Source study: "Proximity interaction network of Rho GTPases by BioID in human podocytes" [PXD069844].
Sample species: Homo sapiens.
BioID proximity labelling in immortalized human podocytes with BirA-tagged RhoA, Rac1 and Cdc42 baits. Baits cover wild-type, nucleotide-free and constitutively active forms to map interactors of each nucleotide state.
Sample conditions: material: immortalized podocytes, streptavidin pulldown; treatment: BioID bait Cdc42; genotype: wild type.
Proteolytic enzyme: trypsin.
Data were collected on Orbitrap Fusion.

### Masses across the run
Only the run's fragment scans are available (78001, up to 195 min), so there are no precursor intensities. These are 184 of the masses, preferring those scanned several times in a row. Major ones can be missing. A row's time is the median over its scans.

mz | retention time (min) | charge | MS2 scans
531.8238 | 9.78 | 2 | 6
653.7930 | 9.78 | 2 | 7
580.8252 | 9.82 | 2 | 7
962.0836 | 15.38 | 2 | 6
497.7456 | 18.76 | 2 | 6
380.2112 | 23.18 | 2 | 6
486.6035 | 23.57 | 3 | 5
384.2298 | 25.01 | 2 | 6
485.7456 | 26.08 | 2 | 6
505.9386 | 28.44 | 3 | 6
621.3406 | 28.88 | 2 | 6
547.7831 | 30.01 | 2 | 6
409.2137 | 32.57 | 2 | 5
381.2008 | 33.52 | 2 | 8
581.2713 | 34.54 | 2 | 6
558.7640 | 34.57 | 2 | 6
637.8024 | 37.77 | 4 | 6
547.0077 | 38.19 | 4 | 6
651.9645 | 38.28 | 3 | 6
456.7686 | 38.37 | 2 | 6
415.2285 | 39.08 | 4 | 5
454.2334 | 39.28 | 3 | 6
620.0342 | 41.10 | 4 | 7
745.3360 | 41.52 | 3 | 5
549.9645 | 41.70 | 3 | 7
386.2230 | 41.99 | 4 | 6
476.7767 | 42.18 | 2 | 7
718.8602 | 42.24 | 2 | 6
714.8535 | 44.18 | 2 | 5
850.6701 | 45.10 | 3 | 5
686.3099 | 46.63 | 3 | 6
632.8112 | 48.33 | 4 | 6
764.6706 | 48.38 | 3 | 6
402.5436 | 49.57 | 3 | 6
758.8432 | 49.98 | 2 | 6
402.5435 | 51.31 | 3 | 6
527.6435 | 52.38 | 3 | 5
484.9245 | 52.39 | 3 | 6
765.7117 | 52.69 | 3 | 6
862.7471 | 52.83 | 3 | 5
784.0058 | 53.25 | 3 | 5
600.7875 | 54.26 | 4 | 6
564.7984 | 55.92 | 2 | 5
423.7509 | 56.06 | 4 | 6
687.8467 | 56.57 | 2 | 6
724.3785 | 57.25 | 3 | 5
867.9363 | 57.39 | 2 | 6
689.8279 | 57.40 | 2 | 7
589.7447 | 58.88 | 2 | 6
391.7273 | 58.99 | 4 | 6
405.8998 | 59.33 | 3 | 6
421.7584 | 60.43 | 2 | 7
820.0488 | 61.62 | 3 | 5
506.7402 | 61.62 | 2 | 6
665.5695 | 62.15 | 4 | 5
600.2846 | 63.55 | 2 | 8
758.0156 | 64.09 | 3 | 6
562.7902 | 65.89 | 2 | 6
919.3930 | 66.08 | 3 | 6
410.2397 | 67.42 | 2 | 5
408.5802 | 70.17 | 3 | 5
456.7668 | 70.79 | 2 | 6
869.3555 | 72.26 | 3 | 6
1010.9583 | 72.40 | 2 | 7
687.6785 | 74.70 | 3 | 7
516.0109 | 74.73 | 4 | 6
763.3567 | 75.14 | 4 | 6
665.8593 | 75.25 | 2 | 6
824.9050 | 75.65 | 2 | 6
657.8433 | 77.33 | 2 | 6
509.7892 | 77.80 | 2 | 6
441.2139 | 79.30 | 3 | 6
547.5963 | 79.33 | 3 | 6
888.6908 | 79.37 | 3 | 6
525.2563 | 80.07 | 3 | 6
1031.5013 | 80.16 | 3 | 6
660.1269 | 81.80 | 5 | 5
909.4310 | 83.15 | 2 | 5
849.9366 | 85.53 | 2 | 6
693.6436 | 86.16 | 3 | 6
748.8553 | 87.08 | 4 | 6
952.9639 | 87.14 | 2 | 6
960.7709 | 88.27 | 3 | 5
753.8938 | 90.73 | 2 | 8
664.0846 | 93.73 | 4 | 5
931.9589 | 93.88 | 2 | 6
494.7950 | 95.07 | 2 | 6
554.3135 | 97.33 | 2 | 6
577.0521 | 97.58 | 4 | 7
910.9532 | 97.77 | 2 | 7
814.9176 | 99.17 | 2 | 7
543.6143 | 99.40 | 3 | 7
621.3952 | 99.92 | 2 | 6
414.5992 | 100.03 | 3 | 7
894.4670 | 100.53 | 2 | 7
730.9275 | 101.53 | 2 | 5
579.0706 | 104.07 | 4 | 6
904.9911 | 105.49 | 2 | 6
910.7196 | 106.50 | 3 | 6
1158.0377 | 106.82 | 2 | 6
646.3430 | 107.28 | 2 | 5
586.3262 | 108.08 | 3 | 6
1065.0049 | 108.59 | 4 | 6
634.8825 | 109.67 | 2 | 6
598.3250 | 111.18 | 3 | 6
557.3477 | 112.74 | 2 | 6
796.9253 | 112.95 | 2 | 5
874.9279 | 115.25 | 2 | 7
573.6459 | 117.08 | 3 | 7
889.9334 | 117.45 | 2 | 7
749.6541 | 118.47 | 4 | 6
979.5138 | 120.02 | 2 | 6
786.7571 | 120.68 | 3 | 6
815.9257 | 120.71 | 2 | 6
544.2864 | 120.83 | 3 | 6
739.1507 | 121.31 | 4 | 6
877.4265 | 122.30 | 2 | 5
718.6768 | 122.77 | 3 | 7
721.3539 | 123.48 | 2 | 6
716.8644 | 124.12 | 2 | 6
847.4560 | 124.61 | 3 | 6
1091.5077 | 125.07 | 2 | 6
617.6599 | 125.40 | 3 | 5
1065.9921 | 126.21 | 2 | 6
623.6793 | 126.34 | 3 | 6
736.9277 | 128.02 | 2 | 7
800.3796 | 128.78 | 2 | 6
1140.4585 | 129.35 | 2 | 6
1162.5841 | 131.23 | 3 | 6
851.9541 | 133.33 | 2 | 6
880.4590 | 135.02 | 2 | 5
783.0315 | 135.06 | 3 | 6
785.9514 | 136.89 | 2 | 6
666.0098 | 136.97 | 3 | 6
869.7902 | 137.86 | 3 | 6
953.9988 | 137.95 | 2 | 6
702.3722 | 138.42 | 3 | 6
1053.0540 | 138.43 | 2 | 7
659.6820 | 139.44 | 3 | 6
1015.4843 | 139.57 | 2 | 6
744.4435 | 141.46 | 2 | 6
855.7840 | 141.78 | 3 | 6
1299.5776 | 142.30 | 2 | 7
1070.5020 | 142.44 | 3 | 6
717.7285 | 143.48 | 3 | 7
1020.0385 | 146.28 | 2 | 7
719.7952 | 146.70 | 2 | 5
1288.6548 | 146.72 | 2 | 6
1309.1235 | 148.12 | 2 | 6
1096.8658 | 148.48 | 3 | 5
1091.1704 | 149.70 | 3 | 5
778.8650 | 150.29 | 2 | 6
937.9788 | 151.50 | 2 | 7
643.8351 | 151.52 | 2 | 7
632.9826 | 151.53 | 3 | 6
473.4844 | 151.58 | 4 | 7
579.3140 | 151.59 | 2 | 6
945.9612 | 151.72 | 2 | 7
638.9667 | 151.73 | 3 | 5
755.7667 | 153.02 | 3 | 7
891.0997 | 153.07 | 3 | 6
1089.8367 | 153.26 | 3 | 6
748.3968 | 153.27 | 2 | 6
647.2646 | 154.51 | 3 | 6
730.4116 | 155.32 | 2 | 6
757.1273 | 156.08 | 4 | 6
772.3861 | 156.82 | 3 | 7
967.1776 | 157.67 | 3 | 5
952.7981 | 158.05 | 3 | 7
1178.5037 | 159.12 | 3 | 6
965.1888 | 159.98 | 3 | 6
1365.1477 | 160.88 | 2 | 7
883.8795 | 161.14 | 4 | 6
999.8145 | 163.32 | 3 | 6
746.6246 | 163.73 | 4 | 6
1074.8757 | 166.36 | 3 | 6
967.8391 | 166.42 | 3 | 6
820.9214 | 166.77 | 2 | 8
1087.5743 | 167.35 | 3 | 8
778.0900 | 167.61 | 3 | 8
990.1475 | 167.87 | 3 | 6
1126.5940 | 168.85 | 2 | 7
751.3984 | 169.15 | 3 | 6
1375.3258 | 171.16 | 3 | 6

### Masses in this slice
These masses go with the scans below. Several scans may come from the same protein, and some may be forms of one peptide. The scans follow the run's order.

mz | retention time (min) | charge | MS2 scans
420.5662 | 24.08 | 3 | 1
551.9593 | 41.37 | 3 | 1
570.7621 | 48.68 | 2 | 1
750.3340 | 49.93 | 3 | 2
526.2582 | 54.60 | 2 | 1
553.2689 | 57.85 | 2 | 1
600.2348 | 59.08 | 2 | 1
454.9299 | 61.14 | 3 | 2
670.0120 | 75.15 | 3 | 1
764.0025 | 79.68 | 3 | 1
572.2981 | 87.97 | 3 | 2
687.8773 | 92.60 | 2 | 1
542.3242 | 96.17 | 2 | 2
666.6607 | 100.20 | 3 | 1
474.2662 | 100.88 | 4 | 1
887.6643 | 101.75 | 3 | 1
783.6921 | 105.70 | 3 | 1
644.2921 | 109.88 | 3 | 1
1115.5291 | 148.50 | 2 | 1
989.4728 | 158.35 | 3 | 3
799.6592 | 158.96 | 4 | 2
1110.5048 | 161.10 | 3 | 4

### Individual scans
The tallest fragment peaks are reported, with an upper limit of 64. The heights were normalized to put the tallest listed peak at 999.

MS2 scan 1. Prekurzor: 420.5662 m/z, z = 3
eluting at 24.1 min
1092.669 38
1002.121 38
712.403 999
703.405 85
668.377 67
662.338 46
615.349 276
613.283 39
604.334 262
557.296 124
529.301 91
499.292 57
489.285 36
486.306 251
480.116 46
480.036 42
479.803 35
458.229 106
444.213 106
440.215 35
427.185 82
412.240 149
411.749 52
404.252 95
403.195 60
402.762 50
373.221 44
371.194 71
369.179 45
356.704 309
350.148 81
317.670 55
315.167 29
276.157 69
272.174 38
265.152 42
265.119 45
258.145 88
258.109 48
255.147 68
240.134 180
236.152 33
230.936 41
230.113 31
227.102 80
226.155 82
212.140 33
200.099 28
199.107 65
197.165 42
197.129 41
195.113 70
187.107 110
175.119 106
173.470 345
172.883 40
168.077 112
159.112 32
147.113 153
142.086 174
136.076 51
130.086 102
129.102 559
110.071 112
Fragment ions: 129.102 is y1-H2O+; 130.086 is y1-NH3+; 147.113 is y1+; 159.112 is a1+; 258.145 is y2-H2O+; 276.157 is y2+; 315.167 is b2+; 404.252 is y3+; 427.185 is b3-NH3+; 444.213 is b3+; 529.301 is a4+; 557.296 is b4+; 604.334 is y5+; 703.405 is y6+
Call: K(cm)QEIVAEKEK - moderate

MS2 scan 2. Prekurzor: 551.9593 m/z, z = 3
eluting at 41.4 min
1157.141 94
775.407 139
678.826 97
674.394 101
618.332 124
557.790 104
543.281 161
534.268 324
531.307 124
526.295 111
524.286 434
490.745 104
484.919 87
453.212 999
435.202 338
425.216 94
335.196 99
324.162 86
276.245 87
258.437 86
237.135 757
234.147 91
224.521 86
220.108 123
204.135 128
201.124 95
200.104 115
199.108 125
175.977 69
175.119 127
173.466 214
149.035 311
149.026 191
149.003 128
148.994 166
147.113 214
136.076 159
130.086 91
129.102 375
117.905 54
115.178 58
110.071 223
Fragment ions: no assignments
Call: no confident match

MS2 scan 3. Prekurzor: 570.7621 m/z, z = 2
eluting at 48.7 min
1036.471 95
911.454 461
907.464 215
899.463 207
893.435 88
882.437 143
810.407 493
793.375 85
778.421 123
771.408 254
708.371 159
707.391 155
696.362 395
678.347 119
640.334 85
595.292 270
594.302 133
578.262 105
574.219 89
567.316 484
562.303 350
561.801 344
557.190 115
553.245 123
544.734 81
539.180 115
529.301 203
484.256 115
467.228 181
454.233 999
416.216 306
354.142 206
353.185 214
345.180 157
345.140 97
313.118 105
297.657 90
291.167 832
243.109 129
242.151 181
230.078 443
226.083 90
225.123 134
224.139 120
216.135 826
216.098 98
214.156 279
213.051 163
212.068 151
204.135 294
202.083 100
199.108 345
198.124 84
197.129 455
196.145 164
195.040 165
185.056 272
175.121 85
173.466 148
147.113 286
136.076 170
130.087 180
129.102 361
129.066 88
Fragment ions: 129.102 is y1-H2O+; 130.087 is y1-NH3+; 136.076 is imm(Y); 147.113 is y1+; 202.083 is a2+; 204.135 is y2+; 212.068 is b2-H2O+; 213.051 is b2-NH3+; 216.098 is internal NT; 230.078 is b2+; 291.167 is y3+; 313.118 is b3-H2O+; 345.140 is internal TNE; 454.233 is y4+; 557.190 is b5-NH3+; 567.316 is y5+; 574.219 is b5+; 678.347 is y6-H2O+; 696.362 is y6+; 793.375 is y7-NH3+; 810.407 is y7+; 893.435 is y8-H2O+; 911.454 is y8+
Call: DNTNEIYSGK - very high

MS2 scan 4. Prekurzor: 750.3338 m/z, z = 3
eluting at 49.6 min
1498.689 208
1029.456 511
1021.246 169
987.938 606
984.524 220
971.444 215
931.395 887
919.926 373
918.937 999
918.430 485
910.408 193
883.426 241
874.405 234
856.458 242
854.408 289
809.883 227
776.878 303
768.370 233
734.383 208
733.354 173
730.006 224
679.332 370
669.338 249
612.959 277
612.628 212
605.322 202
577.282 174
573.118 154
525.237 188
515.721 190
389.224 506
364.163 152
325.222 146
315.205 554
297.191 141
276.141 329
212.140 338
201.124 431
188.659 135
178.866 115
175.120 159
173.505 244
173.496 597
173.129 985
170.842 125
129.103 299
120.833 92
Fragment ions: no assignments
Call: no confident match

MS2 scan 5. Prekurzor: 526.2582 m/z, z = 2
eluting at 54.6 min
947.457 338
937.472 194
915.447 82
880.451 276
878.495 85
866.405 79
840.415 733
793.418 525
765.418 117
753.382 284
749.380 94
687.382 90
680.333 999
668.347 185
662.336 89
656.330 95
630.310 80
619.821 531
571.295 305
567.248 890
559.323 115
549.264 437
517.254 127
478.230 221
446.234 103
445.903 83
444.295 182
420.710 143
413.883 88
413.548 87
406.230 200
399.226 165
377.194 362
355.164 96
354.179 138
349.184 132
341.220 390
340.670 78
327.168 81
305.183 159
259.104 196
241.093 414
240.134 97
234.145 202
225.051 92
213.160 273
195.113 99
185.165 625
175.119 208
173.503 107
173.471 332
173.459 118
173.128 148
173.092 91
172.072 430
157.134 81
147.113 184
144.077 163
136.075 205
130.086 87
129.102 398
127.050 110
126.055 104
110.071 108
Fragment ions: 129.102 is y1-H2O+; 130.086 is y1-NH3+; 144.077 is a2+; 147.113 is y1+; 172.072 is b2+; 234.145 is y2+; 241.093 is b3-H2O+; 259.104 is b3+; 305.183 is y3+; 340.670 is y6++; 354.179 is b4-H2O+; 355.164 is b4-NH3+; 406.230 is y4+; 517.254 is p-H2O++; 567.248 is y5+; 680.333 is y6+; 793.418 is y7+; 880.451 is y8+; 937.472 is y9+
Call: NGSLIC(cm)TASK - very high

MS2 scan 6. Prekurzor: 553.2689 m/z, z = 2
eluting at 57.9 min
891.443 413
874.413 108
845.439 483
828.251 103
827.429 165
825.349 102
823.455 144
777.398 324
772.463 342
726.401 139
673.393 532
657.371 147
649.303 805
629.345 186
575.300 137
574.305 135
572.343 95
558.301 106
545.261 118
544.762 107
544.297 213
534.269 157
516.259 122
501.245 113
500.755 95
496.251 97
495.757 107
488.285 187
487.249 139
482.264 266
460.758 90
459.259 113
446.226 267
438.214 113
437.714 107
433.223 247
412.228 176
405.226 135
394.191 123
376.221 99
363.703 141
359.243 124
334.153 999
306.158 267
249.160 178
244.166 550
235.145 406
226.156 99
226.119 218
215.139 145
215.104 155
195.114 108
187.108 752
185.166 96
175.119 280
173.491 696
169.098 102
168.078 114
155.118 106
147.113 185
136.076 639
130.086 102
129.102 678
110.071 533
Fragment ions: 175.119 is y1+; 187.108 is a2+; 215.104 is b2+; 359.243 is y3+; 437.714 is y7-NH3++; 438.214 is y7-NH3++ isotope; 446.226 is y7++; 487.249 is y8-NH3++; 488.285 is y4+; 495.757 is y8++; 544.762 is p-NH3++; 545.261 is p-NH3++ isotope; 649.303 is y5+; 777.398 is y6+; 874.413 is y7-NH3+; 891.443 is y7+
Call: DVNKC(cm)EIAR - very high

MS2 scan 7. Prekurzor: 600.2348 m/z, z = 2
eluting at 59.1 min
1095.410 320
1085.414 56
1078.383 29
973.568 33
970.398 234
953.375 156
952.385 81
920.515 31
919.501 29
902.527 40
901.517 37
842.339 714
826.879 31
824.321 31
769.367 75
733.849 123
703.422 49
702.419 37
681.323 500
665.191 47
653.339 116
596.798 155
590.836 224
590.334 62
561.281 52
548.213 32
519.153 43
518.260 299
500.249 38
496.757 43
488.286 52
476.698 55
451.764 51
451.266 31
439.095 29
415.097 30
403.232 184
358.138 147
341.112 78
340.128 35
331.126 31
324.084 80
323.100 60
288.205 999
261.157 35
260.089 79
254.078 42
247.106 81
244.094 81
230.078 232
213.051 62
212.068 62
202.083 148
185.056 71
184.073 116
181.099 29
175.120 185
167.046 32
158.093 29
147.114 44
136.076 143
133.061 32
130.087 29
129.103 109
Fragment ions: 136.076 is imm(Y); 158.093 is y1-NH3+; 175.120 is y1+; 202.083 is a2+; 212.068 is b2-H2O+; 213.051 is b2-NH3+; 230.078 is b2+; 244.094 is internal DQ; 288.205 is y2+; 340.128 is b3-H2O+; 341.112 is b3-NH3+; 358.138 is b3+; 403.232 is y3+; 476.698 is y7-H2O++; 500.249 is y4-H2O+; 518.260 is y4+; 519.153 is b4+; 665.191 is b5-NH3+; 681.323 is y5+; 824.321 is y6-H2O+; 842.339 is y6+; 952.385 is y7-H2O+; 953.375 is y7-NH3+; 970.398 is y7+
Call: NDQC(cm)YDDIR - very high

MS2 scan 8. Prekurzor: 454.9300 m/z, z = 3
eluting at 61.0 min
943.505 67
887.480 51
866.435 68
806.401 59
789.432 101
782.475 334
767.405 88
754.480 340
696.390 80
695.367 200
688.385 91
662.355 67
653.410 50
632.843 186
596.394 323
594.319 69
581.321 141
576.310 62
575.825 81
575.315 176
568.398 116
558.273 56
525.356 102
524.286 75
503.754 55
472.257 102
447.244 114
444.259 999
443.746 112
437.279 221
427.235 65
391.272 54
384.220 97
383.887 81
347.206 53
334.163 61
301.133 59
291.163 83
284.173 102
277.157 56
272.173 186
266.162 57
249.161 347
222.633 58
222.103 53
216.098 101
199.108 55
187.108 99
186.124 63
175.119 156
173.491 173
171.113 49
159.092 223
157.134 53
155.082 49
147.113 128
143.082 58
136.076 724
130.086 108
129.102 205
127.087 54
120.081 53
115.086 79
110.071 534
Fragment ions: 110.071 is imm(H); 120.081 is b2-NH3++; 159.092 is imm(W); 175.119 is y1+; 222.633 is y4++; 291.163 is y5++; 347.206 is y3+; 427.235 is y4-NH3+; 444.259 is y4+; 525.356 is b5+; 568.398 is a6+; 581.321 is y5+; 596.394 is b6+; 754.480 is a7+; 767.405 is y6+; 782.475 is b7+
Call: RVGIVAWHPTAR - very high

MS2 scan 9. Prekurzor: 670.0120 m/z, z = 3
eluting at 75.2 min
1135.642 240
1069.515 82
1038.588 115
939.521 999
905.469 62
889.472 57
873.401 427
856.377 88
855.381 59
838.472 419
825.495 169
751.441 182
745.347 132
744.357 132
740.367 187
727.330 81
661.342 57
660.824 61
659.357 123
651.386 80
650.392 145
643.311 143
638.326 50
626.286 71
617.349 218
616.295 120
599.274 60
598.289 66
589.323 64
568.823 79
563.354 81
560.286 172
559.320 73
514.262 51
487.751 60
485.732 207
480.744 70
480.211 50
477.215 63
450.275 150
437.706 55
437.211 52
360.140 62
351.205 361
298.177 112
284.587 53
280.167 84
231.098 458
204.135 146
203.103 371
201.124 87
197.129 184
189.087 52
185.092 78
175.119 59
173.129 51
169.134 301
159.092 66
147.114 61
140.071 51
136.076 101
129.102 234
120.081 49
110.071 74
Fragment ions: 120.081 is imm(F); 129.102 is y1-H2O+; 147.114 is y1+; 169.134 is internal PV-CO; 173.129 is internal VT-CO; 189.087 is internal TS; 197.129 is internal PV; 201.124 is internal VT; 203.103 is a2+; 204.135 is y2+; 231.098 is b2+; 280.167 is internal PVT-H2O; 298.177 is internal PVT; 351.205 is y3+; 360.140 is b3+; 450.275 is y4+; 477.215 is b8-NH3++; 485.732 is b8++; 514.262 is internal EKQQ; 559.320 is y11-H2O++; 563.354 is y5+; 598.289 is b5-H2O+; 599.274 is b5-NH3+; 616.295 is b5+; 650.392 is y6+; 727.330 is b6-NH3+; 744.357 is b6+; 751.441 is y7+; 838.472 is y8+; 855.381 is b7-H2O+; 856.377 is b7-NH3+; 873.401 is b7+; 889.472 is y16++; 939.521 is y9+; 1038.588 is y10+; 1069.515 is b9+; 1135.642 is y11+
Call: TEEKQQEPVTSTSLVFGK - very high

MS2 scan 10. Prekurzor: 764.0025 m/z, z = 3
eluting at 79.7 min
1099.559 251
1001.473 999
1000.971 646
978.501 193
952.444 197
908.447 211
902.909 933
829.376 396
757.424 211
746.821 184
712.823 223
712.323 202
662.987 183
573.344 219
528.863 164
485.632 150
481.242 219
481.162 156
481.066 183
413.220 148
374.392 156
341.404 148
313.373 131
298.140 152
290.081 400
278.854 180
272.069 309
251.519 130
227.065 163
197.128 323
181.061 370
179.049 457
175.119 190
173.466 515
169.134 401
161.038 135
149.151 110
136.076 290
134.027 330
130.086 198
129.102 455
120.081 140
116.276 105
Fragment ions: 120.081 is imm(F); 129.102 is y1-H2O+; 130.086 is y1-NH3+; 134.027 is a1+; 272.069 is b2-H2O+; 290.081 is b2+; 712.323 is y13++; 712.823 is y13++ isotope; 829.376 is y15++; 902.909 is y16++; 908.447 is y8+; 952.444 is y17++; 1000.971 is y18++; 1001.473 is y18++ isotope
Call: C(cm)QPVFSFGNSEQTKDENSSK - high

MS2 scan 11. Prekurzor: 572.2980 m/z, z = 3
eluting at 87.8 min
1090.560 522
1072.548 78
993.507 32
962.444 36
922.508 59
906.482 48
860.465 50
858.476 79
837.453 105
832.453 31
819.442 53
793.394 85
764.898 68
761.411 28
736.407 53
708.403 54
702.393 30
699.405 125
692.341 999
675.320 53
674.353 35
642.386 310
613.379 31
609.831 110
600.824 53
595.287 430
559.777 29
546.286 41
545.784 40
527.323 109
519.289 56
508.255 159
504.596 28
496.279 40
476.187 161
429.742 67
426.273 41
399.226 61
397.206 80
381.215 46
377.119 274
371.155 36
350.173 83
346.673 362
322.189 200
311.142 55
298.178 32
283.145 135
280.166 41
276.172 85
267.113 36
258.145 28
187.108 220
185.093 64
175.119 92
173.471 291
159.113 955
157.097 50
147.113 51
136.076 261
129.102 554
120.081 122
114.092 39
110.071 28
Fragment ions: 120.081 is imm(F); 136.076 is imm(Y); 157.097 is internal PS-CO; 159.113 is a2+; 175.119 is y1+; 185.093 is internal PS; 187.108 is b2+; 276.172 is internal FK; 280.166 is internal PSL-H2O; 283.145 is internal YF-CO; 298.178 is internal PSL; 311.142 is internal YF; 322.189 is y2+; 346.673 is y6++; 350.173 is b3+; 399.226 is internal PSLT; 426.273 is internal KPSL; 496.279 is internal PSLTP; 508.255 is y4+; 545.784 is y10++; 546.286 is y10++ isotope; 595.287 is y5+; 600.824 is y11-H2O++; 609.831 is y11++; 675.320 is y6-NH3+; 692.341 is y6+; 764.898 is y13++; 793.394 is y7+; 906.482 is y8+; 922.508 is b8+; 993.507 is y9+; 1072.548 is y10-H2O+; 1090.560 is y10+
Call: SVYFKPSLTPSGEFR - very high

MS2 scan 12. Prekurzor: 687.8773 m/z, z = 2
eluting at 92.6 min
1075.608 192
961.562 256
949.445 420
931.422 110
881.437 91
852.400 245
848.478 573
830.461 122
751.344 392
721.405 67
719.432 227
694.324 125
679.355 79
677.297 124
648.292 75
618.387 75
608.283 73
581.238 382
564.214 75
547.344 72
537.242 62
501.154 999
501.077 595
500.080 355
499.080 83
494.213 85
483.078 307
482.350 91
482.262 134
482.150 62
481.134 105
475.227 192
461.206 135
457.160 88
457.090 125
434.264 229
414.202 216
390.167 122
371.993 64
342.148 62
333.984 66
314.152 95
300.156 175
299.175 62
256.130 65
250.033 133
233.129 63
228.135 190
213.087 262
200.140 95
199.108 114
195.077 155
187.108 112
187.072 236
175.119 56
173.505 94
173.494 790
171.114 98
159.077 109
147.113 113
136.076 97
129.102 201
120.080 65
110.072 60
Fragment ions: 129.102 is y1-H2O+; 147.113 is y1+; 159.077 is a2+; 187.072 is b2+; 299.175 is internal ALN; 300.156 is b3+; 414.202 is b4+; 434.264 is y3+; 547.344 is y4+; 618.387 is y5+; 719.432 is y6+; 830.461 is y7-H2O+; 848.478 is y7+; 961.562 is y8+; 1075.608 is y9+
Call: DALNIETAIK(cm)TK - moderate

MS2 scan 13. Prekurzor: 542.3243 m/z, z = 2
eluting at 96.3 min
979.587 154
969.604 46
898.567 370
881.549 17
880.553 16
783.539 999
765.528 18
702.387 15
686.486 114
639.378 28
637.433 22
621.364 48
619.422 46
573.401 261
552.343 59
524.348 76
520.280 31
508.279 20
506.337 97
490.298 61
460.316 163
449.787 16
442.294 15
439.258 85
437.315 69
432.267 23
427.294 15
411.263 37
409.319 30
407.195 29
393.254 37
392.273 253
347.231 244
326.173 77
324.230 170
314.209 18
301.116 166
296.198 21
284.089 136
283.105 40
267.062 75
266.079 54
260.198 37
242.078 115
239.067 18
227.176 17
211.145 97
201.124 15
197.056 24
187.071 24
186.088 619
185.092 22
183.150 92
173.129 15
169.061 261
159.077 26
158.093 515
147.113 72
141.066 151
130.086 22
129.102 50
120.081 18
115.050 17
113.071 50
Fragment ions: 129.102 is y1-H2O+; 130.086 is y1-NH3+; 147.113 is y1+; 158.093 is a2+; 159.077 is internal AD-CO; 169.061 is b2-NH3+; 173.129 is internal IS-CO; 183.150 is internal PI-CO; 186.088 is b2+; 187.071 is internal AD; 201.124 is internal IS; 211.145 is internal PI; 227.176 is internal IL; 260.198 is y2+; 283.105 is b3-H2O+; 284.089 is b3-NH3+; 296.198 is internal LIS-H2O; 301.116 is b3+; 314.209 is internal LIS; 324.230 is internal PIL; 326.173 is internal DPI; 347.231 is y3+; 392.273 is y7++; 427.294 is internal ILIS; 437.315 is internal PILI; 439.258 is internal DPIL; 449.787 is y8++; 460.316 is y4+; 524.348 is internal PILIS; 573.401 is y5+; 637.433 is internal PILISL; 686.486 is y6+; 765.528 is y7-H2O+; 783.539 is y7+; 880.553 is y8-H2O+; 881.549 is y8-H2O+ isotope; 898.567 is y8+; 969.604 is y9+
Call: NADPILISLK - very high

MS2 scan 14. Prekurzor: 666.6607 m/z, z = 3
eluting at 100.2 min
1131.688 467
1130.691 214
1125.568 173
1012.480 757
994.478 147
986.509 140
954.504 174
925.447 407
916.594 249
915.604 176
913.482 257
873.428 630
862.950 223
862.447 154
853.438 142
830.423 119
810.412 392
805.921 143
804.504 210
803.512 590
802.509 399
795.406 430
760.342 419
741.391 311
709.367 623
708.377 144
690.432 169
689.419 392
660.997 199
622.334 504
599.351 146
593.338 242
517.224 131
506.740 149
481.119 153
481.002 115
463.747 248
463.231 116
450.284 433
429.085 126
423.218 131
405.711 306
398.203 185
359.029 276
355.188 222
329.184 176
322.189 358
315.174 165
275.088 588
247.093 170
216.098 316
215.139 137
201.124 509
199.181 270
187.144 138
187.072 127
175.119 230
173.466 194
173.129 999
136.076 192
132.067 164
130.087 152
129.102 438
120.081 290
Fragment ions: no assignments
Call: unidentified

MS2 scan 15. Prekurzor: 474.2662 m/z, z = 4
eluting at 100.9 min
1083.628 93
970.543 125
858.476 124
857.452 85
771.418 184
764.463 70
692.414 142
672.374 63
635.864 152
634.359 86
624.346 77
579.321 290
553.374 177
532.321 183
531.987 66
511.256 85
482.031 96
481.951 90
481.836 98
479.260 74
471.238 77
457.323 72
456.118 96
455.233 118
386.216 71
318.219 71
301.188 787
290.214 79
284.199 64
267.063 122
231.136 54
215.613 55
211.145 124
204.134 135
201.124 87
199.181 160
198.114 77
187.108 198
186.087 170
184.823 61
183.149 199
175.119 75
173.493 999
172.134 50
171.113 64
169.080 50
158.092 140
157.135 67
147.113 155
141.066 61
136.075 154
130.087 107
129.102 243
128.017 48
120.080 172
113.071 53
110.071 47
Fragment ions: 110.071 is imm(H); 129.102 is y1-H2O+; 130.087 is y1-NH3+; 136.075 is imm(Y); 147.113 is y1+; 158.092 is a2+; 183.149 is internal PI-CO; 186.087 is b2+; 187.108 is y2-NH3+; 201.124 is internal IS; 204.134 is y2+; 211.145 is internal PI; 301.188 is y3+; 386.216 is y7++; 471.238 is internal HGYI; 479.260 is y8++; 511.256 is b5+; 531.987 is y14+++; 579.321 is y10++; 624.346 is b6+; 634.359 is y6+; 635.864 is y11++; 692.414 is y12++; 771.418 is y7+
Call: NADPILISLK(cm)HGYIPGK - moderate

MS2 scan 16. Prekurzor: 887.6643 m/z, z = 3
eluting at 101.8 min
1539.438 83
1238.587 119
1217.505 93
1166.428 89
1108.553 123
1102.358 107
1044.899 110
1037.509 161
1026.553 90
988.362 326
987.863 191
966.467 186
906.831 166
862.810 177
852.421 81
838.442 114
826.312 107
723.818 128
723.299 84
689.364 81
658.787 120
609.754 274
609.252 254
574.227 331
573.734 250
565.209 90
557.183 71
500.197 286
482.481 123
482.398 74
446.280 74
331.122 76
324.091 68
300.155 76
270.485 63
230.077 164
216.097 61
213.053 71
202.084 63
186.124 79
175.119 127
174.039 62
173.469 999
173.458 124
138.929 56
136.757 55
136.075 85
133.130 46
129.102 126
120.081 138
Fragment ions: 120.081 is imm(F); 136.075 is imm(Y); 175.119 is y1+; 202.084 is a2+; 213.053 is b2-NH3+; 230.077 is b2+; 331.122 is b3+; 557.183 is b5-NH3+; 565.209 is y4+; 826.312 is y6+; 862.810 is y13++; 987.863 is y15++; 988.362 is y15++ isotope; 1102.358 is y8+
Call: DNTNEIYSGKFC(cm)EC(cm)DNFNC(cm)DR - high

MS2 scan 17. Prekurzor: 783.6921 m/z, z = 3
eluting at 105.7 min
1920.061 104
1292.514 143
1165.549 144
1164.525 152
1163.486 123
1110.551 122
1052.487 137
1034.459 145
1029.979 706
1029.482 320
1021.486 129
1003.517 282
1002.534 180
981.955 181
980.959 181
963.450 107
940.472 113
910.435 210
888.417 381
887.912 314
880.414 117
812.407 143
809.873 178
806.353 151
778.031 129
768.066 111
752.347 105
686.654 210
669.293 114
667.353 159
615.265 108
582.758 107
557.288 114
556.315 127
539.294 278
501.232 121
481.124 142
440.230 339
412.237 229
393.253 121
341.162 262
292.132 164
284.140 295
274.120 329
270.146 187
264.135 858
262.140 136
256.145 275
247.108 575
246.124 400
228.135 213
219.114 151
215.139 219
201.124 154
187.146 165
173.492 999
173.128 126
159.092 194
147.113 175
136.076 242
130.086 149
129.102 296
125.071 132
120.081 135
Fragment ions: 120.081 is imm(F); 129.102 is y1-H2O+; 130.086 is y1-NH3+; 136.076 is imm(Y); 147.113 is y1+; 159.092 is imm(W); 246.124 is y4-NH3++; 264.135 is a2+; 274.120 is b2-H2O+; 292.132 is b2+; 341.162 is internal PWG; 393.253 is y3+; 440.230 is internal PWGV; 615.265 is b5-NH3+; 669.293 is y5+; 686.654 is y17+++; 778.031 is p-NH3+++; 806.353 is y6+; 809.873 is y13++; 812.407 is b7-H2O+; 887.912 is y15++; 888.417 is y15++ isotope; 940.472 is b8-H2O+; 980.959 is y16++; 1029.482 is y17++; 1029.979 is y17++ isotope; 1163.486 is y9+; 1292.514 is y10+
Call: QYPWGVVQVENENHC(cm)DFVK - very high

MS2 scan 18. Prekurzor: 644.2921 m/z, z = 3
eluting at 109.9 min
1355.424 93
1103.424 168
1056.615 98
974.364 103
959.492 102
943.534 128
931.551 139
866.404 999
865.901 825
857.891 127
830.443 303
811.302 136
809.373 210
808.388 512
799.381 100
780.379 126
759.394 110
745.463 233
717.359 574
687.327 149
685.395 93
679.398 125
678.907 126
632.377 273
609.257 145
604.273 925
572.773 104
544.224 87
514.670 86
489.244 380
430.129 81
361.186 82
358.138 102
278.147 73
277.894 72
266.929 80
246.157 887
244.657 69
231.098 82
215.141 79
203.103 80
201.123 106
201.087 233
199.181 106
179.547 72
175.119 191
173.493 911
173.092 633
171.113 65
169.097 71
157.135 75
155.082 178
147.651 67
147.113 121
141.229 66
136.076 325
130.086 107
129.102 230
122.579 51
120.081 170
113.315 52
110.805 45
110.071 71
Fragment ions: 136.076 is imm(Y); 173.092 is a2+; 175.119 is y1+; 201.087 is b2+; 246.157 is y2+; 361.186 is y3+; 489.244 is y4+; 572.773 is y9++; 604.273 is y5+; 717.359 is y6+; 799.381 is y14-H2O++; 808.388 is y14++; 830.443 is y7+; 865.901 is y15++; 866.404 is y15++ isotope
Call: AEDGSVIDYELIDQDAR with a sodium ion in place of a proton (+21.982 Da); the site is not settled - high

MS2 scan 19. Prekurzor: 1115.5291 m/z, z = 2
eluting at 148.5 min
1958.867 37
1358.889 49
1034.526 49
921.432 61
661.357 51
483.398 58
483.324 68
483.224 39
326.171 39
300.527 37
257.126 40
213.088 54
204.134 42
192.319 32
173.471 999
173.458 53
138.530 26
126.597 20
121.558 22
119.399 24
Fragment ions: 204.134 is y2+; 661.357 is y7+; 921.432 is y9+; 1034.526 is y10+
Call: SIQQGFC(cm)FNILC(cm)VGETGIGK - low

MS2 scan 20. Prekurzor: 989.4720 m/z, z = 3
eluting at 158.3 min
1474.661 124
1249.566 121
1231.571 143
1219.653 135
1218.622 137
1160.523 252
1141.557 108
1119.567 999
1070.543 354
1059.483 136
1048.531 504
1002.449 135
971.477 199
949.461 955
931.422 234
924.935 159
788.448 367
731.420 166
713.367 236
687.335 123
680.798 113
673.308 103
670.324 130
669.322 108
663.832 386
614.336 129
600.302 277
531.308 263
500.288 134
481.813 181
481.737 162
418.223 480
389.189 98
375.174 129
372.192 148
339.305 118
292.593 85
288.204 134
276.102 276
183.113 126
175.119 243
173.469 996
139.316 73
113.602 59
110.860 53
Fragment ions: 175.119 is y1+; 183.113 is b2-H2O+; 276.102 is internal M(ox)Q; 372.192 is b4+; 375.174 is internal M(ox)QV; 389.189 is internal IM(ox)Q; 418.223 is y3+; 531.308 is y4+; 600.302 is b6+; 669.322 is b7-H2O+; 687.335 is b7+; 731.420 is y6+; 788.448 is y7+; 949.461 is y8+; 1048.531 is y9+; 1119.567 is y10+; 1218.622 is y11+
Call: ISGNLDSPEGGFDAIM(ox)QVAVC(cm)GSLIGWR - high

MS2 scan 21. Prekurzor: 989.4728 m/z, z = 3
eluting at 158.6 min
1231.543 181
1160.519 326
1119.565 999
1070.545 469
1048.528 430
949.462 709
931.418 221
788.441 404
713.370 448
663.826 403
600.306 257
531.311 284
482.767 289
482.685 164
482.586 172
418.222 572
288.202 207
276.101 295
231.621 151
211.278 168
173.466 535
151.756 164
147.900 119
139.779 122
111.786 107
Same precursor as scan 20 and at about the same time. The peaks in common include that scan's b6+, y3+, y4+, y7+, y8+, y9+ and y10+.
Fragment ions: 276.101 is internal M(ox)Q; 418.222 is y3+; 531.311 is y4+; 600.306 is b6+; 788.441 is y7+; 949.462 is y8+; 1048.528 is y9+; 1119.565 is y10+
Call: ISGNLDSPEGGFDAIM(ox)QVAVC(cm)GSLIGWR - high

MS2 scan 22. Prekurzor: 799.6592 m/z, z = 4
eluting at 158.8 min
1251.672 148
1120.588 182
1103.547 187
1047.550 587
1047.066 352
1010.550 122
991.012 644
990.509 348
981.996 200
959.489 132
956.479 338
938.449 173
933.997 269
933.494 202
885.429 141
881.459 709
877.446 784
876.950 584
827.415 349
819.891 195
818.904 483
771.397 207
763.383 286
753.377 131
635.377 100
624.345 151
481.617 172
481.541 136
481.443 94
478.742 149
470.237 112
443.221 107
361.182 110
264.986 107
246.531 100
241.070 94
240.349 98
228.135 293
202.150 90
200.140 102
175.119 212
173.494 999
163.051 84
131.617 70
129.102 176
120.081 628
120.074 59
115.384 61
Fragment ions: 120.081 is imm(F); 175.119 is y1+; 200.140 is internal LN-CO; 228.135 is internal LN; 361.182 is y3+; 443.221 is b8++; 470.237 is b9-NH3++; 478.742 is b9++; 624.345 is b6-H2O+; 753.377 is b7-H2O+; 763.383 is y12++; 771.397 is b7+; 818.904 is y13-NH3++; 827.415 is y13++; 876.950 is y14++; 877.446 is y14++ isotope; 881.459 is y7+; 885.429 is b8+; 933.494 is y15++; 933.997 is y15++ isotope; 938.449 is b9-H2O+; 956.479 is b9+; 981.996 is y16-NH3++; 990.509 is y16++; 991.012 is y16++ isotope; 1047.066 is y17++; 1103.547 is b10+; 1120.588 is y18++; 1251.672 is y10+
Call: EVKGDLENAFLNLVQC(cm)IQNKPLYFADR - very high

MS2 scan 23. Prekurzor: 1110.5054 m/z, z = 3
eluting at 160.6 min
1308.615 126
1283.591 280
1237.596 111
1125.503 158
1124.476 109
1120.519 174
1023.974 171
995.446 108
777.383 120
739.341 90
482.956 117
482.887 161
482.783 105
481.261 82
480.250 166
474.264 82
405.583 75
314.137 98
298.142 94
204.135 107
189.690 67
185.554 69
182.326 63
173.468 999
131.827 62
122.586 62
Fragment ions: 204.135 is y2+; 298.142 is internal PEA; 314.137 is internal PDT; 480.250 is y4+; 739.341 is b12-H2O++; 777.383 is b6+; 995.446 is y8+; 1023.974 is y19++; 1120.519 is b9+; 1124.476 is y9+; 1237.596 is y10+; 1283.591 is b10+; 1308.615 is y11+
Call: K(cm)SDLFQDDLYPDTAGPEAALEAEEWFEGK - very low

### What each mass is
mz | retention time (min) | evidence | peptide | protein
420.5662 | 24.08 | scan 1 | K(cm)QEIVAEKEK (uncertain) | CORO1C, if the peptide is right
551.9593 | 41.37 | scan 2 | unknown | -
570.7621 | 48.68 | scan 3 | DNTNEIYSGK | ITGB1
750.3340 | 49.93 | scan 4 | unknown | -
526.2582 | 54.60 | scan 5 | NGSLIC(cm)TASK | CORO1C
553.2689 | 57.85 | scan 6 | DVNKC(cm)EIAR | CORO1C
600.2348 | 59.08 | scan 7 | NDQC(cm)YDDIR | CORO1C
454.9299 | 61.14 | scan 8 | RVGIVAWHPTAR | CORO1C
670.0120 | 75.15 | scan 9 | TEEKQQEPVTSTSLVFGK | NUP153
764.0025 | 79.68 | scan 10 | C(cm)QPVFSFGNSEQTKDENSSK | NUP153
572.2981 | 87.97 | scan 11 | SVYFKPSLTPSGEFR | NUP153
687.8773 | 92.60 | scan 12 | DALNIETAIK(cm)TK (uncertain) | ANXA2 (or a close relative), if the peptide is right
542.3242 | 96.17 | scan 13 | NADPILISLK | CORO1C
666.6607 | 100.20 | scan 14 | unknown | -
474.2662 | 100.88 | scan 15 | NADPILISLK(cm)HGYIPGK (uncertain) | CORO1C, if the peptide is right
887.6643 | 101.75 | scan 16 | DNTNEIYSGKFC(cm)EC(cm)DNFNC(cm)DR | ITGB1
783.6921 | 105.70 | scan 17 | QYPWGVVQVENENHC(cm)DFVK | SEPTIN10 (or a close relative)
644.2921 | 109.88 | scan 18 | AEDGSVIDYELIDQDAR plus a sodium ion in place of a proton (+21.982 Da), site not determined | ANXA2
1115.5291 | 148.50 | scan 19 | SIQQGFC(cm)FNILC(cm)VGETGIGK (uncertain) | SEPTIN10, if the peptide is right
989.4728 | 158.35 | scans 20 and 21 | ISGNLDSPEGGFDAIM(ox)QVAVC(cm)GSLIGWR | ITGB1
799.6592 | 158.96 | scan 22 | EVKGDLENAFLNLVQC(cm)IQNKPLYFADR | ANXA2
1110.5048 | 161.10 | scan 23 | K(cm)SDLFQDDLYPDTAGPEAALEAEEWFEGK (only a guess) | CORO1C, if the peptide is right

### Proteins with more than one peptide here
- Scans 3, 16, 20 and 21: 3 peptides of Integrin beta-1 (ITGB1, P05556). These scans cover residues 241-268 and 542-562 of its 798 residues.
- Scans 5, 6, 7, 8 and 13: 5 peptides of Coronin-1C (CORO1C, Q9ULV4). These scans cover residues 20-28, 132-143, 185-194, 326-334 and 382-391 of its 474 residues. Scans 1, 15 and 23 may belong here too.
- Scans 9, 10 and 11: 3 peptides of Nuclear pore complex protein Nup153 (NUP153, P49790). These scans cover residues 380-394, 1103-1120 and 1129-1148 of its 1475 residues.
- Scans 18 and 22: 2 peptides of Annexin A2 (ANXA2, P07355). These scans cover residues 180-196 and 247-273 of its 339 residues. Scan 12 may belong here too.